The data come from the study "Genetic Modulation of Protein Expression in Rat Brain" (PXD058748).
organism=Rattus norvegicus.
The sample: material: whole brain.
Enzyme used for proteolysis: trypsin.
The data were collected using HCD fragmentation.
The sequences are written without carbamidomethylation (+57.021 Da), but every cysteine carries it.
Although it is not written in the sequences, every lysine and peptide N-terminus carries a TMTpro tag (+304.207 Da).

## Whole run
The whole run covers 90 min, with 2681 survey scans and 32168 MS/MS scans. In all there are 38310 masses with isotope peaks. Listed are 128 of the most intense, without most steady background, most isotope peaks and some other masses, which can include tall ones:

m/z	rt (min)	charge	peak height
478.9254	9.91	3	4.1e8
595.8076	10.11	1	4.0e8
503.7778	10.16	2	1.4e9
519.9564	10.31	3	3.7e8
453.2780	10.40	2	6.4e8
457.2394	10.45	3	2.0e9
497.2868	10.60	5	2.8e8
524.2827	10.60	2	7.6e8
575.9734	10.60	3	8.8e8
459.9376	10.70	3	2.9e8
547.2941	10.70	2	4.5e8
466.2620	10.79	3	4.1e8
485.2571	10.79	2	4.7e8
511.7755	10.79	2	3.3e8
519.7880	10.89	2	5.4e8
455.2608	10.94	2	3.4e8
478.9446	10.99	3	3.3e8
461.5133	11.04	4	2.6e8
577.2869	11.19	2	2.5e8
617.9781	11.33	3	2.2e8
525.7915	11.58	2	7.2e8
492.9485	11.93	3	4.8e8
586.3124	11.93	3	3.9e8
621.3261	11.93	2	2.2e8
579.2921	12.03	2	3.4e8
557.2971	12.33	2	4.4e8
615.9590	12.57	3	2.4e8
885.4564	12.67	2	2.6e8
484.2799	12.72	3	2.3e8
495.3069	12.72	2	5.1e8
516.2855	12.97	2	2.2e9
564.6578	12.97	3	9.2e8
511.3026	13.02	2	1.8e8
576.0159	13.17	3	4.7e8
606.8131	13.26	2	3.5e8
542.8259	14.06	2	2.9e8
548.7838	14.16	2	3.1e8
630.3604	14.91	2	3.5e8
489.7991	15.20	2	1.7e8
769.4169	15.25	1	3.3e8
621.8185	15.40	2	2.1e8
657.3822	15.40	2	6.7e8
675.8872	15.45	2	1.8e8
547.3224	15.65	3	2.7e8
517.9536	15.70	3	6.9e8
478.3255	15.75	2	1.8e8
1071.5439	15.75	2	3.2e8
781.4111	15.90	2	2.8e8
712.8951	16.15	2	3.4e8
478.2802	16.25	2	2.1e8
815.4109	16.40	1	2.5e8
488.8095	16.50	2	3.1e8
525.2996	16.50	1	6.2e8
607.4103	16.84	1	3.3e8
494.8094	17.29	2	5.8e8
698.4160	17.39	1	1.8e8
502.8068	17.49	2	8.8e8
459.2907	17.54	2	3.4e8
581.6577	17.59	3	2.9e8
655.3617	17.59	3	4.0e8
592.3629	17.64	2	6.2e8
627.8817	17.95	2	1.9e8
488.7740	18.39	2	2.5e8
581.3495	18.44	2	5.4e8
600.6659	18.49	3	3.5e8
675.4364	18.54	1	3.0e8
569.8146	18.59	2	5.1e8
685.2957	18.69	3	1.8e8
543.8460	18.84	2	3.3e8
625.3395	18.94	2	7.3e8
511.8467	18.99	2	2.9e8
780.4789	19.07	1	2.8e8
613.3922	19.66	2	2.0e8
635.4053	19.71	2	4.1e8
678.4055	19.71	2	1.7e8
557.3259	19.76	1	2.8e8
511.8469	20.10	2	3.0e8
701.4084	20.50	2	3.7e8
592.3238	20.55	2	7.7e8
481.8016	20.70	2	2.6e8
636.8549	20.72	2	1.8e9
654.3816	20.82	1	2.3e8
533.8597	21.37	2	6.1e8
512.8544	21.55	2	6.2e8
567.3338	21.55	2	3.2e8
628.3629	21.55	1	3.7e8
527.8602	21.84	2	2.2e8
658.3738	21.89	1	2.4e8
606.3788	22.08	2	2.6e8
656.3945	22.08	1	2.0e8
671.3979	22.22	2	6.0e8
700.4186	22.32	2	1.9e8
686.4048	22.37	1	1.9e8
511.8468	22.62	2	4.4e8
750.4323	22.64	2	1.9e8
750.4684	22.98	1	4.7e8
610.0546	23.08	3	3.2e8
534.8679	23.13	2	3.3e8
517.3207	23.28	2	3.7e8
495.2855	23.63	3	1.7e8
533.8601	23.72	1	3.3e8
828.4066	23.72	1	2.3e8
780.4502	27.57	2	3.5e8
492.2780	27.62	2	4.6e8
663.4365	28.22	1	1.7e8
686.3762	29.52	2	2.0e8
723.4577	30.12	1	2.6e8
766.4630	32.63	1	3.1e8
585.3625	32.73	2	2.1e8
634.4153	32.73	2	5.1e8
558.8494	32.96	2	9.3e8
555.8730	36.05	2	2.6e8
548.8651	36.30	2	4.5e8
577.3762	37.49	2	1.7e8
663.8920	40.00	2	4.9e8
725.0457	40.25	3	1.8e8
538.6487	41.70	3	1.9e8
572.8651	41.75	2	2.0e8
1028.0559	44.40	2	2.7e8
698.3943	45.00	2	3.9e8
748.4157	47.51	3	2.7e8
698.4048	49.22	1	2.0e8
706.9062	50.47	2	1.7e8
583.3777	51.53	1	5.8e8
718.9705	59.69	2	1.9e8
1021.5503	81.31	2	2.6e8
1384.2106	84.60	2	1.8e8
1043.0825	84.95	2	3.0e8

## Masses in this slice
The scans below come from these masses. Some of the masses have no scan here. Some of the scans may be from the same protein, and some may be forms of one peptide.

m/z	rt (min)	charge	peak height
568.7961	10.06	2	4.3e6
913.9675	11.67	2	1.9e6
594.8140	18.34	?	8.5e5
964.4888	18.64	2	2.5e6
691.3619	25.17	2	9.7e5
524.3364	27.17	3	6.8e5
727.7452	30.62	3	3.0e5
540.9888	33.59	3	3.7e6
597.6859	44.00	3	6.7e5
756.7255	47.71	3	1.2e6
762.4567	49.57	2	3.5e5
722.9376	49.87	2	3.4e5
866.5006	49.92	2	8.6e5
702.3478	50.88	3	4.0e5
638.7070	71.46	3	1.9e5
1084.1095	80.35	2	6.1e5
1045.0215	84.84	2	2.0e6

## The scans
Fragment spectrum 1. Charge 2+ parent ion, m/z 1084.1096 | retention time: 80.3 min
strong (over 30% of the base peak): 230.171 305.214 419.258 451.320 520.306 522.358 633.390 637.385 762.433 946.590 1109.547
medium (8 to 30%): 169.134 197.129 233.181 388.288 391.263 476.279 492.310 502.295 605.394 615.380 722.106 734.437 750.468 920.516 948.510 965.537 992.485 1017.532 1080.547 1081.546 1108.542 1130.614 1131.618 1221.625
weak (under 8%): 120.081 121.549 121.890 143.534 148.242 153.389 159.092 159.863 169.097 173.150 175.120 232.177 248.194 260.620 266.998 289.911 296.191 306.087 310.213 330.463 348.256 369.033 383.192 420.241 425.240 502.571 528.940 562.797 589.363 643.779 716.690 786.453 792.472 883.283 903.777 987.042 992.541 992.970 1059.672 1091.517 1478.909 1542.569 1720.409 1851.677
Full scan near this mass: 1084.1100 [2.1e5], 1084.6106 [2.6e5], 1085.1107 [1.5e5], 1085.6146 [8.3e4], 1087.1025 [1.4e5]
Candidate peptides:
1) NTLEWCLPVIDAK [99%]
Source protein: Coatomer subunit delta (Arcn1, Q66H80)
Fragment annotation: 159.092 Imm-W, 169.134 internal-PV-CO, 197.129 internal-PV, 305.214 tag ion, 310.213 internal-LPV, 391.263 a1, 419.258 b1, 425.240 internal-PVID, 451.320 y1, 492.310 a2, 502.295 b2-H2O, 520.306 b2, 522.358 y2, 605.394 a3, 615.380 b3-H2O, 633.390 b3, 637.385 y3, 734.437 a4, 750.468 y4, 762.433 b4, 920.516 a5, 946.590 y6, 948.510 b5, 1059.672 y7, 1080.547 a6, 1091.517 b6-NH3, 1108.542 b6, 1221.625 b7

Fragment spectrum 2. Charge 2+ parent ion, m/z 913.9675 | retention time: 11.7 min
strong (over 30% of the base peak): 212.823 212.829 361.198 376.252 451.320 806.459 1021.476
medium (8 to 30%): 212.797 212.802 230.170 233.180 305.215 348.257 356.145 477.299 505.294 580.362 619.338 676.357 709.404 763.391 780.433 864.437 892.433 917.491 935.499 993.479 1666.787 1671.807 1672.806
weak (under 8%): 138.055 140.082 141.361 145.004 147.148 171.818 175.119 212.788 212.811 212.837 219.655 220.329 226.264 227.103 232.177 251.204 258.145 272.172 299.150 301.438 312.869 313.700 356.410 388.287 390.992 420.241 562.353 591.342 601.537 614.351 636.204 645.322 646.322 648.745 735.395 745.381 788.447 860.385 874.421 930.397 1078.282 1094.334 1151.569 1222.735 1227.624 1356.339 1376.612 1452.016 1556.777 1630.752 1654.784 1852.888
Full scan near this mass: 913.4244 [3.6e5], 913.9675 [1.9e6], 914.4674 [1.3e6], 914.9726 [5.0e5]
Candidate peptides:
1) AENGSEEPEEK [99%]
Source protein: Pre-mRNA-processing factor 39 (Prpf39, D4A5S9)
Fragment annotation: 227.103 internal-EP, 305.215 tag ion, 348.257 a1, 356.145 internal-EEP, 376.252 b1, 451.320 y1, 477.299 a2, 505.294 b2, 562.353 y2-H2O, 580.362 y2, 591.342 a3, 619.338 b3, 676.357 b4, 709.404 y3, 735.395 a5, 745.381 b5-H2O, 763.391 b5, 788.447 y4-H2O, 806.459 y4, 864.437 a6, 874.421 b6-H2O, 892.433 b6, 917.491 y5-H2O, 935.499 y5, 993.479 a7, 1021.476 b7, 1151.569 y7, 1376.612 b10

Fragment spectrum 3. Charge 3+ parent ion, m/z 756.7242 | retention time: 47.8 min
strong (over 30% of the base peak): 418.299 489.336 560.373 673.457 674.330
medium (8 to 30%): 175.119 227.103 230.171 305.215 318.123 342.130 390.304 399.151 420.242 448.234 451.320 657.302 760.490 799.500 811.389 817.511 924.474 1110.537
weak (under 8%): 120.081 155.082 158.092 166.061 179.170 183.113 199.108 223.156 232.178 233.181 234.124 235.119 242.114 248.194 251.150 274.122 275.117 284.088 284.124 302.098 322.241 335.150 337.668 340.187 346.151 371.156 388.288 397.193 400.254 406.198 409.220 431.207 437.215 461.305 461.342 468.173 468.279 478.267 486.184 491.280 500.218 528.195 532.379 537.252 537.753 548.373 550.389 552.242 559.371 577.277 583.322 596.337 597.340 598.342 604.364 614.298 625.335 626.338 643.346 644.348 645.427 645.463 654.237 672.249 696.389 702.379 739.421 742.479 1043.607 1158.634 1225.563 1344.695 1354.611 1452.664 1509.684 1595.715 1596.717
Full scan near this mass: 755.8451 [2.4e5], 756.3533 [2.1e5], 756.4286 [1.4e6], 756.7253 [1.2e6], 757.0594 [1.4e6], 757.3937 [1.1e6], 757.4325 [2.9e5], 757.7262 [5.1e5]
Candidate peptides:
1) LAAISGPEDGEIHPEICR [99%]
Source protein: Regulator of G-protein signaling 7-binding protein (Rgs7bp, Q5FVH8)
Fragment annotation: 155.082 internal-GP, 158.092 y1-NH3, 175.119 y1, 199.108 internal-PE-CO, 223.156 internal-IH-CO, 227.103 internal-PE, 235.119 internal-HP, 242.114 internal-SGP, 251.150 internal-IH, 274.122 internal-IC, 284.088 internal-EDG-H2O, 284.124 internal-GPE, 302.098 internal-EDG, 305.215 tag ion, 318.123 y2-NH3, 335.150 y2, 337.668 y5^2+, 340.187 internal-PEI, 342.130 internal-PED, 371.156 internal-SGPE, 390.304 a1, 397.193 y6-H2O^2+, 399.151 internal-GPED, 406.198 y6^2+, 418.299 b1, 431.207 y3-NH3, 437.215 internal-GEIH, 448.234 y3, 461.342 a2, 489.336 b2, 500.218 internal-PEIC, 528.195 internal-PEDGE, 532.379 a3, 560.373 b3, 577.277 y4, 645.463 a4, 657.302 y5-NH3, 673.457 b4, 674.330 y5, 742.479 b5-H2O, 760.490 b5, 799.500 b6-H2O, 811.389 y6, 817.511 b6, 924.474 y7, 1043.607 b8, 1110.537 y9, 1158.634 b9, 1225.563 y10, 1344.695 b11, 1354.611 y11, 1595.715 y14, 1596.717 y14 13C

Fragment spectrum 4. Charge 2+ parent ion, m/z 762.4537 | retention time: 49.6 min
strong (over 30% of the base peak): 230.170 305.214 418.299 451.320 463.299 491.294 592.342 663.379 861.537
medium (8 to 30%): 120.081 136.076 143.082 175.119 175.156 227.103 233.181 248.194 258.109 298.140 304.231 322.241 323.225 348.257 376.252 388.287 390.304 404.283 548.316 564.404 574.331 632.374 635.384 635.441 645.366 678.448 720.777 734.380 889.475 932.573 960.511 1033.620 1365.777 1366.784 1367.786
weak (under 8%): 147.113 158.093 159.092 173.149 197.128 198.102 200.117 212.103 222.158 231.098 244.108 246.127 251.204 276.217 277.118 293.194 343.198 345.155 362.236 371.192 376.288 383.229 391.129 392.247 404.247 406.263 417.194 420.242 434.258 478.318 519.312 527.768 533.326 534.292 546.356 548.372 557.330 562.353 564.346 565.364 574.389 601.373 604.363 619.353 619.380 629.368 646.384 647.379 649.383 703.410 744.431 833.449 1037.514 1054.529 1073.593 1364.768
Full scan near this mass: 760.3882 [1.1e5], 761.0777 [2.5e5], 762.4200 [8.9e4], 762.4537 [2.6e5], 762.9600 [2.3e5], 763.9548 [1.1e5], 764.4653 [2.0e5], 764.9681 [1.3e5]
Candidate peptides:
1) WTAPEALK [90%]
Source protein: Megakaryocyte-associated tyrosine-protein kinase (Matk, P41243)
Fragment annotation: 159.092 Imm-W, 227.103 internal-PE, 298.140 internal-APE, 305.214 tag ion, 451.320 y1, 463.299 a1, 491.294 b1, 564.346 a2, 564.404 y2, 574.331 b2-H2O, 592.342 b2, 635.384 a3, 635.441 y3, 645.366 b3-H2O, 663.379 b3, 861.537 y5, 889.475 b5, 932.573 y6, 960.511 b6, 1033.620 y7, 1073.593 b7

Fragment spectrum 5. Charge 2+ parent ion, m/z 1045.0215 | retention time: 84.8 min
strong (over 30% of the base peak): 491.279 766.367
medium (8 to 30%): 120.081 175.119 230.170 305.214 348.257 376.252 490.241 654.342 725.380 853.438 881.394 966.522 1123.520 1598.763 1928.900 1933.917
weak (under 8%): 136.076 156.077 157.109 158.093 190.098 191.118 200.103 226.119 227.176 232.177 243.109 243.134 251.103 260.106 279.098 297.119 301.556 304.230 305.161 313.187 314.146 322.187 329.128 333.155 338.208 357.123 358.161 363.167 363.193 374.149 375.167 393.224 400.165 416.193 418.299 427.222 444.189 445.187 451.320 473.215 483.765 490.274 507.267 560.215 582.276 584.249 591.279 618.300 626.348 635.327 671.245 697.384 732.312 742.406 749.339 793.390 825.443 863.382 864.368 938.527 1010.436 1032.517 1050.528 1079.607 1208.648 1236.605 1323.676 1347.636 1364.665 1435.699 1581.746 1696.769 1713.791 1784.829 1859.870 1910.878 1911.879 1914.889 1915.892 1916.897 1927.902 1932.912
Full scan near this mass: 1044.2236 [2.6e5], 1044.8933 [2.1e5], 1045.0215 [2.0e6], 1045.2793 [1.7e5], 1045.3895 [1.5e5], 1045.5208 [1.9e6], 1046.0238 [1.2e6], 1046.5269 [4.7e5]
Candidate peptides:
1) ADYAQLLEDMQNAFR [99%]
Source protein: V-type proton ATPase catalytic subunit A (Atp6v1a, A0A1W2Q641)
Fragment annotation: 120.081 Imm-F, 136.076 Imm-Y, 157.109 y1-H2O, 158.093 y1-NH3, 175.119 y1, 200.103 internal-AQ, 227.176 internal-LL, 243.109 internal-QN, 243.134 internal-LE, 251.103 internal-DY-CO, 260.106 internal-MQ, 279.098 internal-DY, 305.161 y2-NH3, 305.214 tag ion, 313.187 internal-AQL, 314.146 internal-QNA, 322.187 y2, 333.155 internal-NAF, 348.257 a1, 358.161 internal-LED, 363.167 internal-YAQ, 374.149 internal-MQN, 376.252 b1, 393.224 y3, 445.187 internal-MQNA, 490.241 y4-NH3, 491.279 b2, 507.267 y4, 618.300 y5-NH3, 626.348 a3, 635.327 y5, 654.342 b3, 697.384 a4, 725.380 b4, 749.339 y6-NH3, 766.367 y6, 825.443 a5, 853.438 b5, 863.382 y7-H2O, 864.368 y7-NH3, 881.394 y7, 938.527 a6, 966.522 b6, 1010.436 y8, 1079.607 b7, 1123.520 y9, 1208.648 b8, 1236.605 y10, 1323.676 b9, 1347.636 y11-NH3, 1364.665 y11, 1435.699 y12, 1581.746 y13-NH3, 1598.763 y13, 1696.769 y14-NH3, 1713.791 y14

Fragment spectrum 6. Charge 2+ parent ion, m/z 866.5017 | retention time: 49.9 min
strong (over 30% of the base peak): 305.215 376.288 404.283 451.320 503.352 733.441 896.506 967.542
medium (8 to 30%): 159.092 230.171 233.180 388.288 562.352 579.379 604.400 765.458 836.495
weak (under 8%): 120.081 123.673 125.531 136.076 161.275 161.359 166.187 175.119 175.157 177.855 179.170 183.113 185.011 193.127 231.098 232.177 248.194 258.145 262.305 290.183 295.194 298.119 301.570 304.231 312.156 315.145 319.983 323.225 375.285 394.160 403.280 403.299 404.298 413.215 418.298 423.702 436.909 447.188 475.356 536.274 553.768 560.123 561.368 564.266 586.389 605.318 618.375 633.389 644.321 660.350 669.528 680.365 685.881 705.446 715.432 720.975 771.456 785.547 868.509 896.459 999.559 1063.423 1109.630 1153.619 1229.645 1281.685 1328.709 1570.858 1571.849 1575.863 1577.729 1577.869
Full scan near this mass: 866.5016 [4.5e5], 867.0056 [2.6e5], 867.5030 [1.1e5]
Candidate peptides:
1) VVTEYAWQK [99%]
Source protein: Glutamate receptor ionotropic, delta-2 (Grid2, Q63226)
Fragment annotation: 136.076 Imm-Y, 159.092 Imm-W, 231.098 internal-TE, 305.215 tag ion, 315.145 internal-WQ, 376.288 a1, 394.160 internal-TEY, 404.283 b1, 451.320 y1, 475.356 a2, 503.352 b2, 561.368 y2-H2O, 562.352 y2-NH3, 579.379 y2, 586.389 b3-H2O, 604.400 b3, 705.446 a4, 715.432 b4-H2O, 733.441 b4, 765.458 y3, 836.495 y4, 868.509 a5, 896.506 b5, 967.542 b6, 999.559 y5, 1153.619 b7, 1229.645 y7, 1281.685 b8, 1328.709 y8

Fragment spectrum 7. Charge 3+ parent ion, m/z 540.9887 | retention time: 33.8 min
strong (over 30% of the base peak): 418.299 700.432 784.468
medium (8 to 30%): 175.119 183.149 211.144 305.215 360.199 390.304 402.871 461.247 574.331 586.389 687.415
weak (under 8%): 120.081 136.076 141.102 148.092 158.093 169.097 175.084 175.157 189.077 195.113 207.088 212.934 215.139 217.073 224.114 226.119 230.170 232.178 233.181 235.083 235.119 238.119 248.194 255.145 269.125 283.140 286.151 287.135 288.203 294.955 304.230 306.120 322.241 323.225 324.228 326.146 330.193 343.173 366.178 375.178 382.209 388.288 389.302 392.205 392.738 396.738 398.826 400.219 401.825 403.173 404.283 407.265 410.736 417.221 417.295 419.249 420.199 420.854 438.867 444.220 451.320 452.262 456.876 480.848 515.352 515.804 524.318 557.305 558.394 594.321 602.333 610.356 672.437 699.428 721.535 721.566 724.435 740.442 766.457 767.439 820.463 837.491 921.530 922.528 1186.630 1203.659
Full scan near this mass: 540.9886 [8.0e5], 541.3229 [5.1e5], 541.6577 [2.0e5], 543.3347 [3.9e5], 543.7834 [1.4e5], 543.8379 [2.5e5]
Candidate peptides:
1) LPANHPLLTGQR [99%]
Source protein: V-type proton ATPase catalytic subunit A (Atp6v1a, A0A1W2Q641)
Fragment annotation: 141.102 internal-PA-CO, 158.093 y1-NH3, 169.097 internal-PA, 175.119 y1, 183.149 internal-PL-CO, 211.144 internal-PL, 215.139 internal-LT, 235.119 internal-HP, 269.125 internal-TGQ-H2O, 283.140 internal-PAN, 286.151 y2-NH3, 287.135 internal-TGQ, 305.215 tag ion, 324.228 internal-PLL, 343.173 y3-NH3, 360.199 y3, 390.304 a1, 392.738 y7^2+, 400.219 internal-LTGQ, 410.736 b5-NH3^2+, 418.299 b1, 419.249 b5^2+, 420.199 internal-PANH, 444.220 y4-NH3, 452.262 y8-H2O^2+, 461.247 y4, 515.352 b2, 515.804 b7-NH3^2+, 524.318 b7^2+, 557.305 y5-NH3, 558.394 a3, 574.331 y5, 586.389 b3, 602.333 y11^2+, 610.356 internal-PLLTGQ, 672.437 a4, 687.415 y6, 700.432 b4, 766.457 y7-H2O, 767.439 y7-NH3, 784.468 y7, 820.463 b5-NH3, 837.491 b5, 921.530 y8, 922.528 y8 13C, 1186.630 y11-NH3, 1203.659 y11

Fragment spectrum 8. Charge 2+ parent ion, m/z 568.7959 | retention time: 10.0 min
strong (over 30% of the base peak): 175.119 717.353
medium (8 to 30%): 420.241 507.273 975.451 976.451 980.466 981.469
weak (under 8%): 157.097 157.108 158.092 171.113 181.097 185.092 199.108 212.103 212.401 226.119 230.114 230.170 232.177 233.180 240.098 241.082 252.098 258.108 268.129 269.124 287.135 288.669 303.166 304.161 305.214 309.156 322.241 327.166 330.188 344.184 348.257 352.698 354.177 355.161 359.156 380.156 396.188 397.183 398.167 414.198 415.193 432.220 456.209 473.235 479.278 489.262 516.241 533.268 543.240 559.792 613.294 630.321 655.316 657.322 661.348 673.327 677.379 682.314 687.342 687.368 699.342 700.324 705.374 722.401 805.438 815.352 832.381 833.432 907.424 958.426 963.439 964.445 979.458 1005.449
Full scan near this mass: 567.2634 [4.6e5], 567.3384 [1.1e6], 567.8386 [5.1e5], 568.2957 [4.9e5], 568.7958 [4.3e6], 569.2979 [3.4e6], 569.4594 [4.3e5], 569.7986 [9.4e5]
Candidate peptides:
1) DSPTQER [99%]
Source protein: Serine/threonine-protein phosphatase 2A 56 kDa regulatory subunit (Ppp2r5d, A0A8I6A6K6)
Fragment annotation: 157.097 internal-SP-CO, 157.108 y1-H2O, 158.092 y1-NH3, 171.113 internal-PT-CO, 175.119 y1, 181.097 internal-PT-H2O, 185.092 internal-SP, 199.108 internal-PT, 212.103 internal-TQ-H2O, 230.114 internal-TQ, 240.098 internal-QE-H2O, 258.108 internal-QE, 287.135 y2-NH3, 304.161 y2, 305.214 tag ion, 309.156 internal-PTQ-H2O, 327.166 internal-PTQ, 359.156 internal-TQE, 414.198 internal-SPTQ, 415.193 y3-NH3, 420.241 b1, 432.220 y3, 456.209 internal-PTQE, 479.278 a2, 489.262 b2-H2O, 507.273 b2, 516.241 y4-NH3, 533.268 y4, 559.792 precursor-H2O^2+, 613.294 y5-NH3, 630.321 y5, 677.379 a4, 687.368 b4-H2O, 699.342 y6-H2O, 700.324 y6-NH3, 705.374 b4, 717.353 y6, 805.438 a5, 833.432 b5

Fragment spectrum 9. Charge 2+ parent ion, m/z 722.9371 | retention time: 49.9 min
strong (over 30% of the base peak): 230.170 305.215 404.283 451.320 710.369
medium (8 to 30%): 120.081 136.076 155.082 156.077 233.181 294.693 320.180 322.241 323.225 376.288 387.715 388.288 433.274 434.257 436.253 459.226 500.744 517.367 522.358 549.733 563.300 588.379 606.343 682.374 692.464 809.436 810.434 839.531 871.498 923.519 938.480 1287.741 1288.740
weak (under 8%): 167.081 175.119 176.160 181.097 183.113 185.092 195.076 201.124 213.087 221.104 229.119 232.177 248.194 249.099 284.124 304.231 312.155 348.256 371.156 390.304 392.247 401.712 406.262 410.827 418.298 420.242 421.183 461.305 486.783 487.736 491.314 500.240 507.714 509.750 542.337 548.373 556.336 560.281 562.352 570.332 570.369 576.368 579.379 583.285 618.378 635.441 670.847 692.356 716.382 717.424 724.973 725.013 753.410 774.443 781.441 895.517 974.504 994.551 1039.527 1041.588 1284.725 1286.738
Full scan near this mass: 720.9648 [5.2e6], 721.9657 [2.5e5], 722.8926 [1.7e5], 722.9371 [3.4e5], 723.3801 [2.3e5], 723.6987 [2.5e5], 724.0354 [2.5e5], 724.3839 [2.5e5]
Candidate peptides:
1) VSDFGLAK [99%]
Source protein: Megakaryocyte-associated tyrosine-protein kinase (Matk, P41243)
Fragment annotation: 120.081 Imm-F, 305.215 tag ion, 376.288 a1, 404.283 b1, 451.320 y1, 491.314 b2, 522.358 y2, 606.343 b3, 635.441 y3, 692.464 y4, 753.410 b4, 810.434 b5, 839.531 y5, 895.517 a6, 923.519 b6, 994.551 b7, 1041.588 y7

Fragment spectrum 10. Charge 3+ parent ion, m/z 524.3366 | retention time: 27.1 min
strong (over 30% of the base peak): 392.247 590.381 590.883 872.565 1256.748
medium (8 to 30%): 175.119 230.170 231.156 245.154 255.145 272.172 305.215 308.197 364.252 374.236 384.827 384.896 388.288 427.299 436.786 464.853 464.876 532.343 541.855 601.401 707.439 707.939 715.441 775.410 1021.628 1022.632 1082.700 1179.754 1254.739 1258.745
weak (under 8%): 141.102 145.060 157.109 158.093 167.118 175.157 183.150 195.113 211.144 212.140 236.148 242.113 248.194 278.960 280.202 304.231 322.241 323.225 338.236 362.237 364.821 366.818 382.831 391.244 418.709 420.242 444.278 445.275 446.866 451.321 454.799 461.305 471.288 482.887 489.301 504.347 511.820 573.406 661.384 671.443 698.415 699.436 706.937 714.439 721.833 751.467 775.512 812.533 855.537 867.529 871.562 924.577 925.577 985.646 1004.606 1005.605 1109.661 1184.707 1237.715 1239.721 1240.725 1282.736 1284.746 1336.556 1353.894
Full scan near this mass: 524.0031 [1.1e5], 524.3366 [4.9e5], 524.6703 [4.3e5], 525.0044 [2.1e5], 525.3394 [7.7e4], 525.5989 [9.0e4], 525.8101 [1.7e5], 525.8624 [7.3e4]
Candidate peptides:
1) SPPIPAKPR [99%]
Source protein: Myelin-associated oligodendrocyte basic protein (Mobp, Q63327)
Fragment annotation: 157.109 y1-H2O, 158.093 y1-NH3, 175.119 y1, 255.145 y2-NH3, 272.172 y2, 305.215 tag ion, 308.197 internal-PPI, 364.252 a1, 392.247 b1, 436.786 y5^2+, 461.305 a2, 471.288 b2-H2O, 489.301 b2, 541.855 y7^2+, 590.381 y8^2+, 590.883 y8^2+ 13C, 601.401 internal-PAK, 671.443 a4, 699.436 b4, 775.512 y4, 855.537 y5-NH3, 867.529 b6, 872.565 y5, 985.646 y6, 1082.700 y7, 1179.754 y8

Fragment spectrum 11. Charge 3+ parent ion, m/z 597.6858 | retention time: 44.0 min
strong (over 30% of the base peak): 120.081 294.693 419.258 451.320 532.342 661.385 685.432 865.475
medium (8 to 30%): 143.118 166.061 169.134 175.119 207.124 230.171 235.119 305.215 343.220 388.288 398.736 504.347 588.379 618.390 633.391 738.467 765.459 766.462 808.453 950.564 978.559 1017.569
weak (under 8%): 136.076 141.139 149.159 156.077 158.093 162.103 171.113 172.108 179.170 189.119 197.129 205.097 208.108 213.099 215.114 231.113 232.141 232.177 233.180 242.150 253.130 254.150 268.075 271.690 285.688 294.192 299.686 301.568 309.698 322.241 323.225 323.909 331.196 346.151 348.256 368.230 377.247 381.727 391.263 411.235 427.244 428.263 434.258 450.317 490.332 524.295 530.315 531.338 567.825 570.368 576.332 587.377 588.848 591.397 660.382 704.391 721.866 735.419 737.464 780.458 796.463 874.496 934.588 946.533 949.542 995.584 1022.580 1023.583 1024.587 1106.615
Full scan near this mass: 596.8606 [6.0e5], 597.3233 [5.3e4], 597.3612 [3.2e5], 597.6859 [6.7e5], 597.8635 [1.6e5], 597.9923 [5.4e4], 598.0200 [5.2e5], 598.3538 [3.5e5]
Candidate peptides:
1) NLEFGLQPHK [99%]
Source protein: G/T mismatch-specific thymine DNA glycosylase (Tdg, A0A096MK32)
Fragment annotation: 120.081 Imm-F, 143.118 internal-GL-CO, 171.113 internal-GL, 205.097 internal-FG, 207.124 internal-PH-CO, 235.119 internal-PH, 242.150 internal-LQ, 294.693 y2^2+, 305.215 tag ion, 343.220 y3^2+, 391.263 a1, 398.736 y4-NH3^2+, 419.258 b1, 451.320 y1, 504.347 a2, 532.342 b2, 570.368 y2-H2O, 588.379 y2, 633.391 a3, 661.385 b3, 685.432 y3, 780.458 a4, 796.463 y4-NH3, 808.453 b4, 865.475 b5, 950.564 a6, 978.559 b6, 1106.615 b7

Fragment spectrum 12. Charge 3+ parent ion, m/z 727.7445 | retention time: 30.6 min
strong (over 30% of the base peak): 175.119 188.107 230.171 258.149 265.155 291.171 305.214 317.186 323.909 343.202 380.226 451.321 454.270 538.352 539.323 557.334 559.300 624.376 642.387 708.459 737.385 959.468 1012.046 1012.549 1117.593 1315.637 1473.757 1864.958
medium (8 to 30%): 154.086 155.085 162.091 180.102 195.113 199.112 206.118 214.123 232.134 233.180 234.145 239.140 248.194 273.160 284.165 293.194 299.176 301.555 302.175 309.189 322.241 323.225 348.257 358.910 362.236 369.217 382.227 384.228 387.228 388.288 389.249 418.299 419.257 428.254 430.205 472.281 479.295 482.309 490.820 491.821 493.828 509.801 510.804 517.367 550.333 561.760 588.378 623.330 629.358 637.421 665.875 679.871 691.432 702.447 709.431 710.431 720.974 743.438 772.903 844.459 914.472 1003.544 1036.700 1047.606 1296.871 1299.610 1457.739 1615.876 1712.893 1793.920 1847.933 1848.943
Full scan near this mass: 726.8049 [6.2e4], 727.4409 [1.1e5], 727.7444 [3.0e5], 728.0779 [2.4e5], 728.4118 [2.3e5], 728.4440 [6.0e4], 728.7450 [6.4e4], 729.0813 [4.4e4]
Candidate peptides:
1) GERLNQDQLDAVSK [99%]
Source protein: Caprin-1 (Caprin1, Q5M9G3)
Fragment annotation: 305.214 tag ion, 362.236 b1, 451.321 y1, 538.352 y2, 559.300 b7^2+, 623.330 b8^2+, 637.421 y3, 679.871 b9^2+, 691.432 y4-NH3, 708.459 y4, 737.385 b10^2+, 743.438 b4-NH3, 772.903 b11^2+, 1047.606 y7-NH3, 1117.593 b7, 1473.757 b10, 1712.893 b13-H2O

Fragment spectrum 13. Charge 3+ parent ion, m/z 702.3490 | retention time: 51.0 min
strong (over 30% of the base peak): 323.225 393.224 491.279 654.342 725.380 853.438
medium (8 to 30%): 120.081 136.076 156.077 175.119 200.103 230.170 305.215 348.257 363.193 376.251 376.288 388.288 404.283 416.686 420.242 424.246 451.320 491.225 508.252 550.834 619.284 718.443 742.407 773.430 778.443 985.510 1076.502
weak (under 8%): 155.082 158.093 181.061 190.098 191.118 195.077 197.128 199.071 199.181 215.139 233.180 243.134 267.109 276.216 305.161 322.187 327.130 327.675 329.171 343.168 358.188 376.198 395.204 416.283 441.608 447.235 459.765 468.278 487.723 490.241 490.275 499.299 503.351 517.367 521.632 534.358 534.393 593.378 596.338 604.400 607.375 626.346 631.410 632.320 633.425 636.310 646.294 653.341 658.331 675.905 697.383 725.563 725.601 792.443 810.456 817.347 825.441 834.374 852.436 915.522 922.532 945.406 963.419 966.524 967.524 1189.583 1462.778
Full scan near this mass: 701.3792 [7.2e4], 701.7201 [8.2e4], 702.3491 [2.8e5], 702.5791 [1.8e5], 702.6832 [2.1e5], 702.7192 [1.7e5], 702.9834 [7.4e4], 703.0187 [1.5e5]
Against scan 5, this peptide measures about 16.00 Da heavier. Recurring here: scan 5's b2, b3, b4, b5, b6, y1, y2 and y3.
Candidate peptides:
1) ADYAQLLEDM[Oxidation]QNAFR [99%]
Source protein: V-type proton ATPase catalytic subunit A (Atp6v1a, A0A1W2Q641)
Fragment annotation: 120.081 Imm-F, 136.076 Imm-Y, 158.093 y1-NH3, 175.119 y1, 200.103 internal-AQ, 215.139 internal-LE-CO, 243.134 internal-LE, 305.161 y2-NH3, 305.215 tag ion, 322.187 y2, 348.257 a1, 376.198 y3-NH3, 376.251 b1, 393.224 y3, 490.241 y4-NH3, 491.279 b2, 626.346 a3, 654.342 b3, 697.383 a4, 725.380 b4, 825.441 a5, 853.438 b5, 966.524 b6, 967.524 b6 13C

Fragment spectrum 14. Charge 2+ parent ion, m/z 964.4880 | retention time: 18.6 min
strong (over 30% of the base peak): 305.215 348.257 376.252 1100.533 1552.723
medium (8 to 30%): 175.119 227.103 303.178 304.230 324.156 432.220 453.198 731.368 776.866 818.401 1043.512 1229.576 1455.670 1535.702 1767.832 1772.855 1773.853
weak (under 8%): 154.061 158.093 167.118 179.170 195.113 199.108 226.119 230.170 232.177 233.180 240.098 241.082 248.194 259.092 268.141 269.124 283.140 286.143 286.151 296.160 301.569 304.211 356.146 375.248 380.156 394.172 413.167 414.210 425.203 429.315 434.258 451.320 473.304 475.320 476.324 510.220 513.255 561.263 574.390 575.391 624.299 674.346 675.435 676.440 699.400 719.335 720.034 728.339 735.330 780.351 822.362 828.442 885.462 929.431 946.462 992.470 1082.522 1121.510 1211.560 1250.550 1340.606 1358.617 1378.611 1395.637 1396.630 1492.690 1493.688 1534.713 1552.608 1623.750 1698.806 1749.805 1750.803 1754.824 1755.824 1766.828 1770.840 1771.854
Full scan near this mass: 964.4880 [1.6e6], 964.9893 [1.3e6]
Candidate peptides:
1) APPEEGPQSGLEEQR [99%]
Source protein: Capping protein inhibiting regulator of actin dynamics (Cracd, A0ABK0LCY4)
Fragment annotation: 158.093 y1-NH3, 167.118 internal-PP-CO, 175.119 y1, 195.113 internal-PP, 199.108 internal-PE-CO, 226.119 internal-PQ, 227.103 internal-PE, 241.082 internal-EE-H2O, 259.092 internal-EE, 283.140 internal-GPQ, 286.151 y2-NH3, 303.178 y2, 305.215 tag ion, 324.156 internal-PPE, 348.257 a1, 356.146 internal-PEE, 376.252 b1, 413.167 internal-PEEG, 414.210 y3-H2O, 432.220 y3, 453.198 internal-PPEE, 473.304 b2, 510.220 internal-PPEEG, 513.255 y9-H2O^2+, 561.263 y4, 674.346 y5, 699.400 b4, 719.335 y13-H2O^2+, 728.339 y13^2+, 731.368 y6, 776.866 y14^2+, 818.401 y7, 828.442 b5, 885.462 b6, 929.431 y8-NH3, 946.462 y8, 1043.512 y9, 1082.522 y10-H2O, 1100.533 y10, 1211.560 y11-H2O, 1229.576 y11, 1340.606 y12-H2O, 1358.617 y12, 1455.670 y13, 1534.713 y14-H2O, 1535.702 y14-NH3, 1552.723 y14

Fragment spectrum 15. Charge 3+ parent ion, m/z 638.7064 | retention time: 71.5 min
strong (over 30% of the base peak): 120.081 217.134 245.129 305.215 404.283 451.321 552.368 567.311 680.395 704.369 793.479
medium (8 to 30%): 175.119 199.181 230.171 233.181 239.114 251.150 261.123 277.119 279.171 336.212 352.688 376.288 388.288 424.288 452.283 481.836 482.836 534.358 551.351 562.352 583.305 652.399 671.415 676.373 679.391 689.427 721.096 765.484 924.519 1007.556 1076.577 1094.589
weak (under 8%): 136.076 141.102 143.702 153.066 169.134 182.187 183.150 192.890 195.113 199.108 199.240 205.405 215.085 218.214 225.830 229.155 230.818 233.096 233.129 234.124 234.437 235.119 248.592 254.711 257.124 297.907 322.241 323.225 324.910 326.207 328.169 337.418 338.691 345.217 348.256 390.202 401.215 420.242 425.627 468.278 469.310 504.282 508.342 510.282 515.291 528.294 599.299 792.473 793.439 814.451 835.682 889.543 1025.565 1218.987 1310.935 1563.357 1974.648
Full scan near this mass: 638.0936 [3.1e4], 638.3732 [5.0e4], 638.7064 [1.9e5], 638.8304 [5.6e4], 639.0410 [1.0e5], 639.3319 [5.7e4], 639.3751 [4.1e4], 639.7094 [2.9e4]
Candidate peptides:
1) VFELMTSLHTK [99%]
Source protein: Proteasome activator complex subunit 1 (Psme1, Q63797)
Fragment annotation: 120.081 Imm-F, 215.085 internal-MT-H2O, 233.096 internal-MT, 239.114 internal-HT, 251.150 internal-LH, 277.119 internal-FE, 305.215 tag ion, 336.212 y3-H2O^2+, 345.217 y3^2+, 376.288 a1, 390.202 internal-FEL, 404.283 b1, 451.321 y1, 504.282 y10^3+, 534.358 y2-H2O, 551.351 b2, 552.368 y2, 652.399 a3, 671.415 y3-H2O, 680.395 b3, 689.427 y3, 765.484 a4, 793.479 b4, 889.543 y5, 924.519 b5, 1007.556 b6-H2O, 1025.565 b6, 1094.589 b7-H2O

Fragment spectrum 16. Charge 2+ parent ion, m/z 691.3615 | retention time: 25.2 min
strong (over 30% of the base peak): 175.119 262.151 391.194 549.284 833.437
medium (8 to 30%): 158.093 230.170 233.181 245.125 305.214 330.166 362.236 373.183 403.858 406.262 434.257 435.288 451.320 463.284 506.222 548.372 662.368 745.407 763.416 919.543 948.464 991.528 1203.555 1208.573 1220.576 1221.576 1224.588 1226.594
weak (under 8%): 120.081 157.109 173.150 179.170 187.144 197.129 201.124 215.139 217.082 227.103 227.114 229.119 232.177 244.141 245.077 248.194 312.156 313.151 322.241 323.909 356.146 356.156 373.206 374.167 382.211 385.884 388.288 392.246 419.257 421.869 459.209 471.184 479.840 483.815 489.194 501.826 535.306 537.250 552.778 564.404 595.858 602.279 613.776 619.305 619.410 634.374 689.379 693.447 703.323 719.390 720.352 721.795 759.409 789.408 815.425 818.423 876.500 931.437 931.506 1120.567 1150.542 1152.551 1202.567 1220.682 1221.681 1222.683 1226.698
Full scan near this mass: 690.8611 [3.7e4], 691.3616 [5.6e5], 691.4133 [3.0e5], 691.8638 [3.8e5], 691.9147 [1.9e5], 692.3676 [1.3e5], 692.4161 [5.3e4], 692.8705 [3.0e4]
Candidate peptides:
1) EDITLDESR [99%]
Source protein: A-kinase anchor protein SPHKAP (Sphkap, P0C6C0)
Fragment annotation: 157.109 y1-H2O, 158.093 y1-NH3, 175.119 y1, 187.144 internal-IT-CO, 197.129 internal-IT-H2O, 201.124 internal-DI-CO, 215.139 internal-IT, 217.082 internal-ES, 229.119 internal-DI, 244.141 y2-H2O, 245.077 internal-DE, 245.125 y2-NH3, 262.151 y2, 305.214 tag ion, 312.156 internal-DIT-H2O, 330.166 internal-DIT, 373.183 y3-H2O, 374.167 y3-NH3, 391.194 y3, 406.262 a1, 434.257 b1, 459.209 internal-TLDE, 489.194 y4-NH3, 506.222 y4, 549.284 b2, 602.279 y5-NH3, 619.305 y5, 634.374 a3, 662.368 b3, 703.323 y6-NH3, 720.352 y6, 745.407 b4-H2O, 763.416 b4, 815.425 y7-H2O, 833.437 y7, 876.500 b5, 931.437 y8-NH3, 948.464 y8, 991.528 b6, 1120.567 b7

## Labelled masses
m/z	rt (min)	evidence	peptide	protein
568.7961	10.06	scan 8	DSPTQER	Ppp2r5d
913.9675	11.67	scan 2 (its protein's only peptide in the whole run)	AENGSEEPEEK	Prpf39 (rests on one peptide)
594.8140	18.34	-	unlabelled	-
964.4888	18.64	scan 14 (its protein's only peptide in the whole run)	APPEEGPQSGLEEQR	Cracd (rests on one peptide)
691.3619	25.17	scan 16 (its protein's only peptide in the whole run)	EDITLDESR	Sphkap (rests on one peptide)
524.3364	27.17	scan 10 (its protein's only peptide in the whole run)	SPPIPAKPR	Mobp (rests on one peptide)
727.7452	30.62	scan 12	GERLNQDQLDAVSK	Caprin1
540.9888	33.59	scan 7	LPANHPLLTGQR	Atp6v1a
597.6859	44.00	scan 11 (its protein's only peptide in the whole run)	NLEFGLQPHK	Tdg (rests on one peptide)
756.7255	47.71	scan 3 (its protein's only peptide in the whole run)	LAAISGPEDGEIHPEICR	Rgs7bp (rests on one peptide)
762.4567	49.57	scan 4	WTAPEALK	Matk
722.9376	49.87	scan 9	VSDFGLAK	Matk
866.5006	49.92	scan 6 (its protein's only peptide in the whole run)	VVTEYAWQK	Grid2 (rests on one peptide)
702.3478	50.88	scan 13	ADYAQLLEDM[Oxidation]QNAFR	Atp6v1a
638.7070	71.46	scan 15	VFELMTSLHTK	Psme1
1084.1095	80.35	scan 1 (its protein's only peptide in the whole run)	NTLEWCLPVIDAK	Arcn1 (rests on one peptide)
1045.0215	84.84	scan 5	ADYAQLLEDMQNAFR	Atp6v1a

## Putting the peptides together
- Scans 4 and 9: 2 peptides of Megakaryocyte-associated tyrosine-protein kinase (Matk, P41243). These scans cover residues 327-334 and 350-357 of its 467 residues.
- Scans 5, 7 and 13: 2 peptides of V-type proton ATPase catalytic subunit A (Atp6v1a, A0A1W2Q641). These scans cover residues 267-278 and 645-659 of its 663 residues.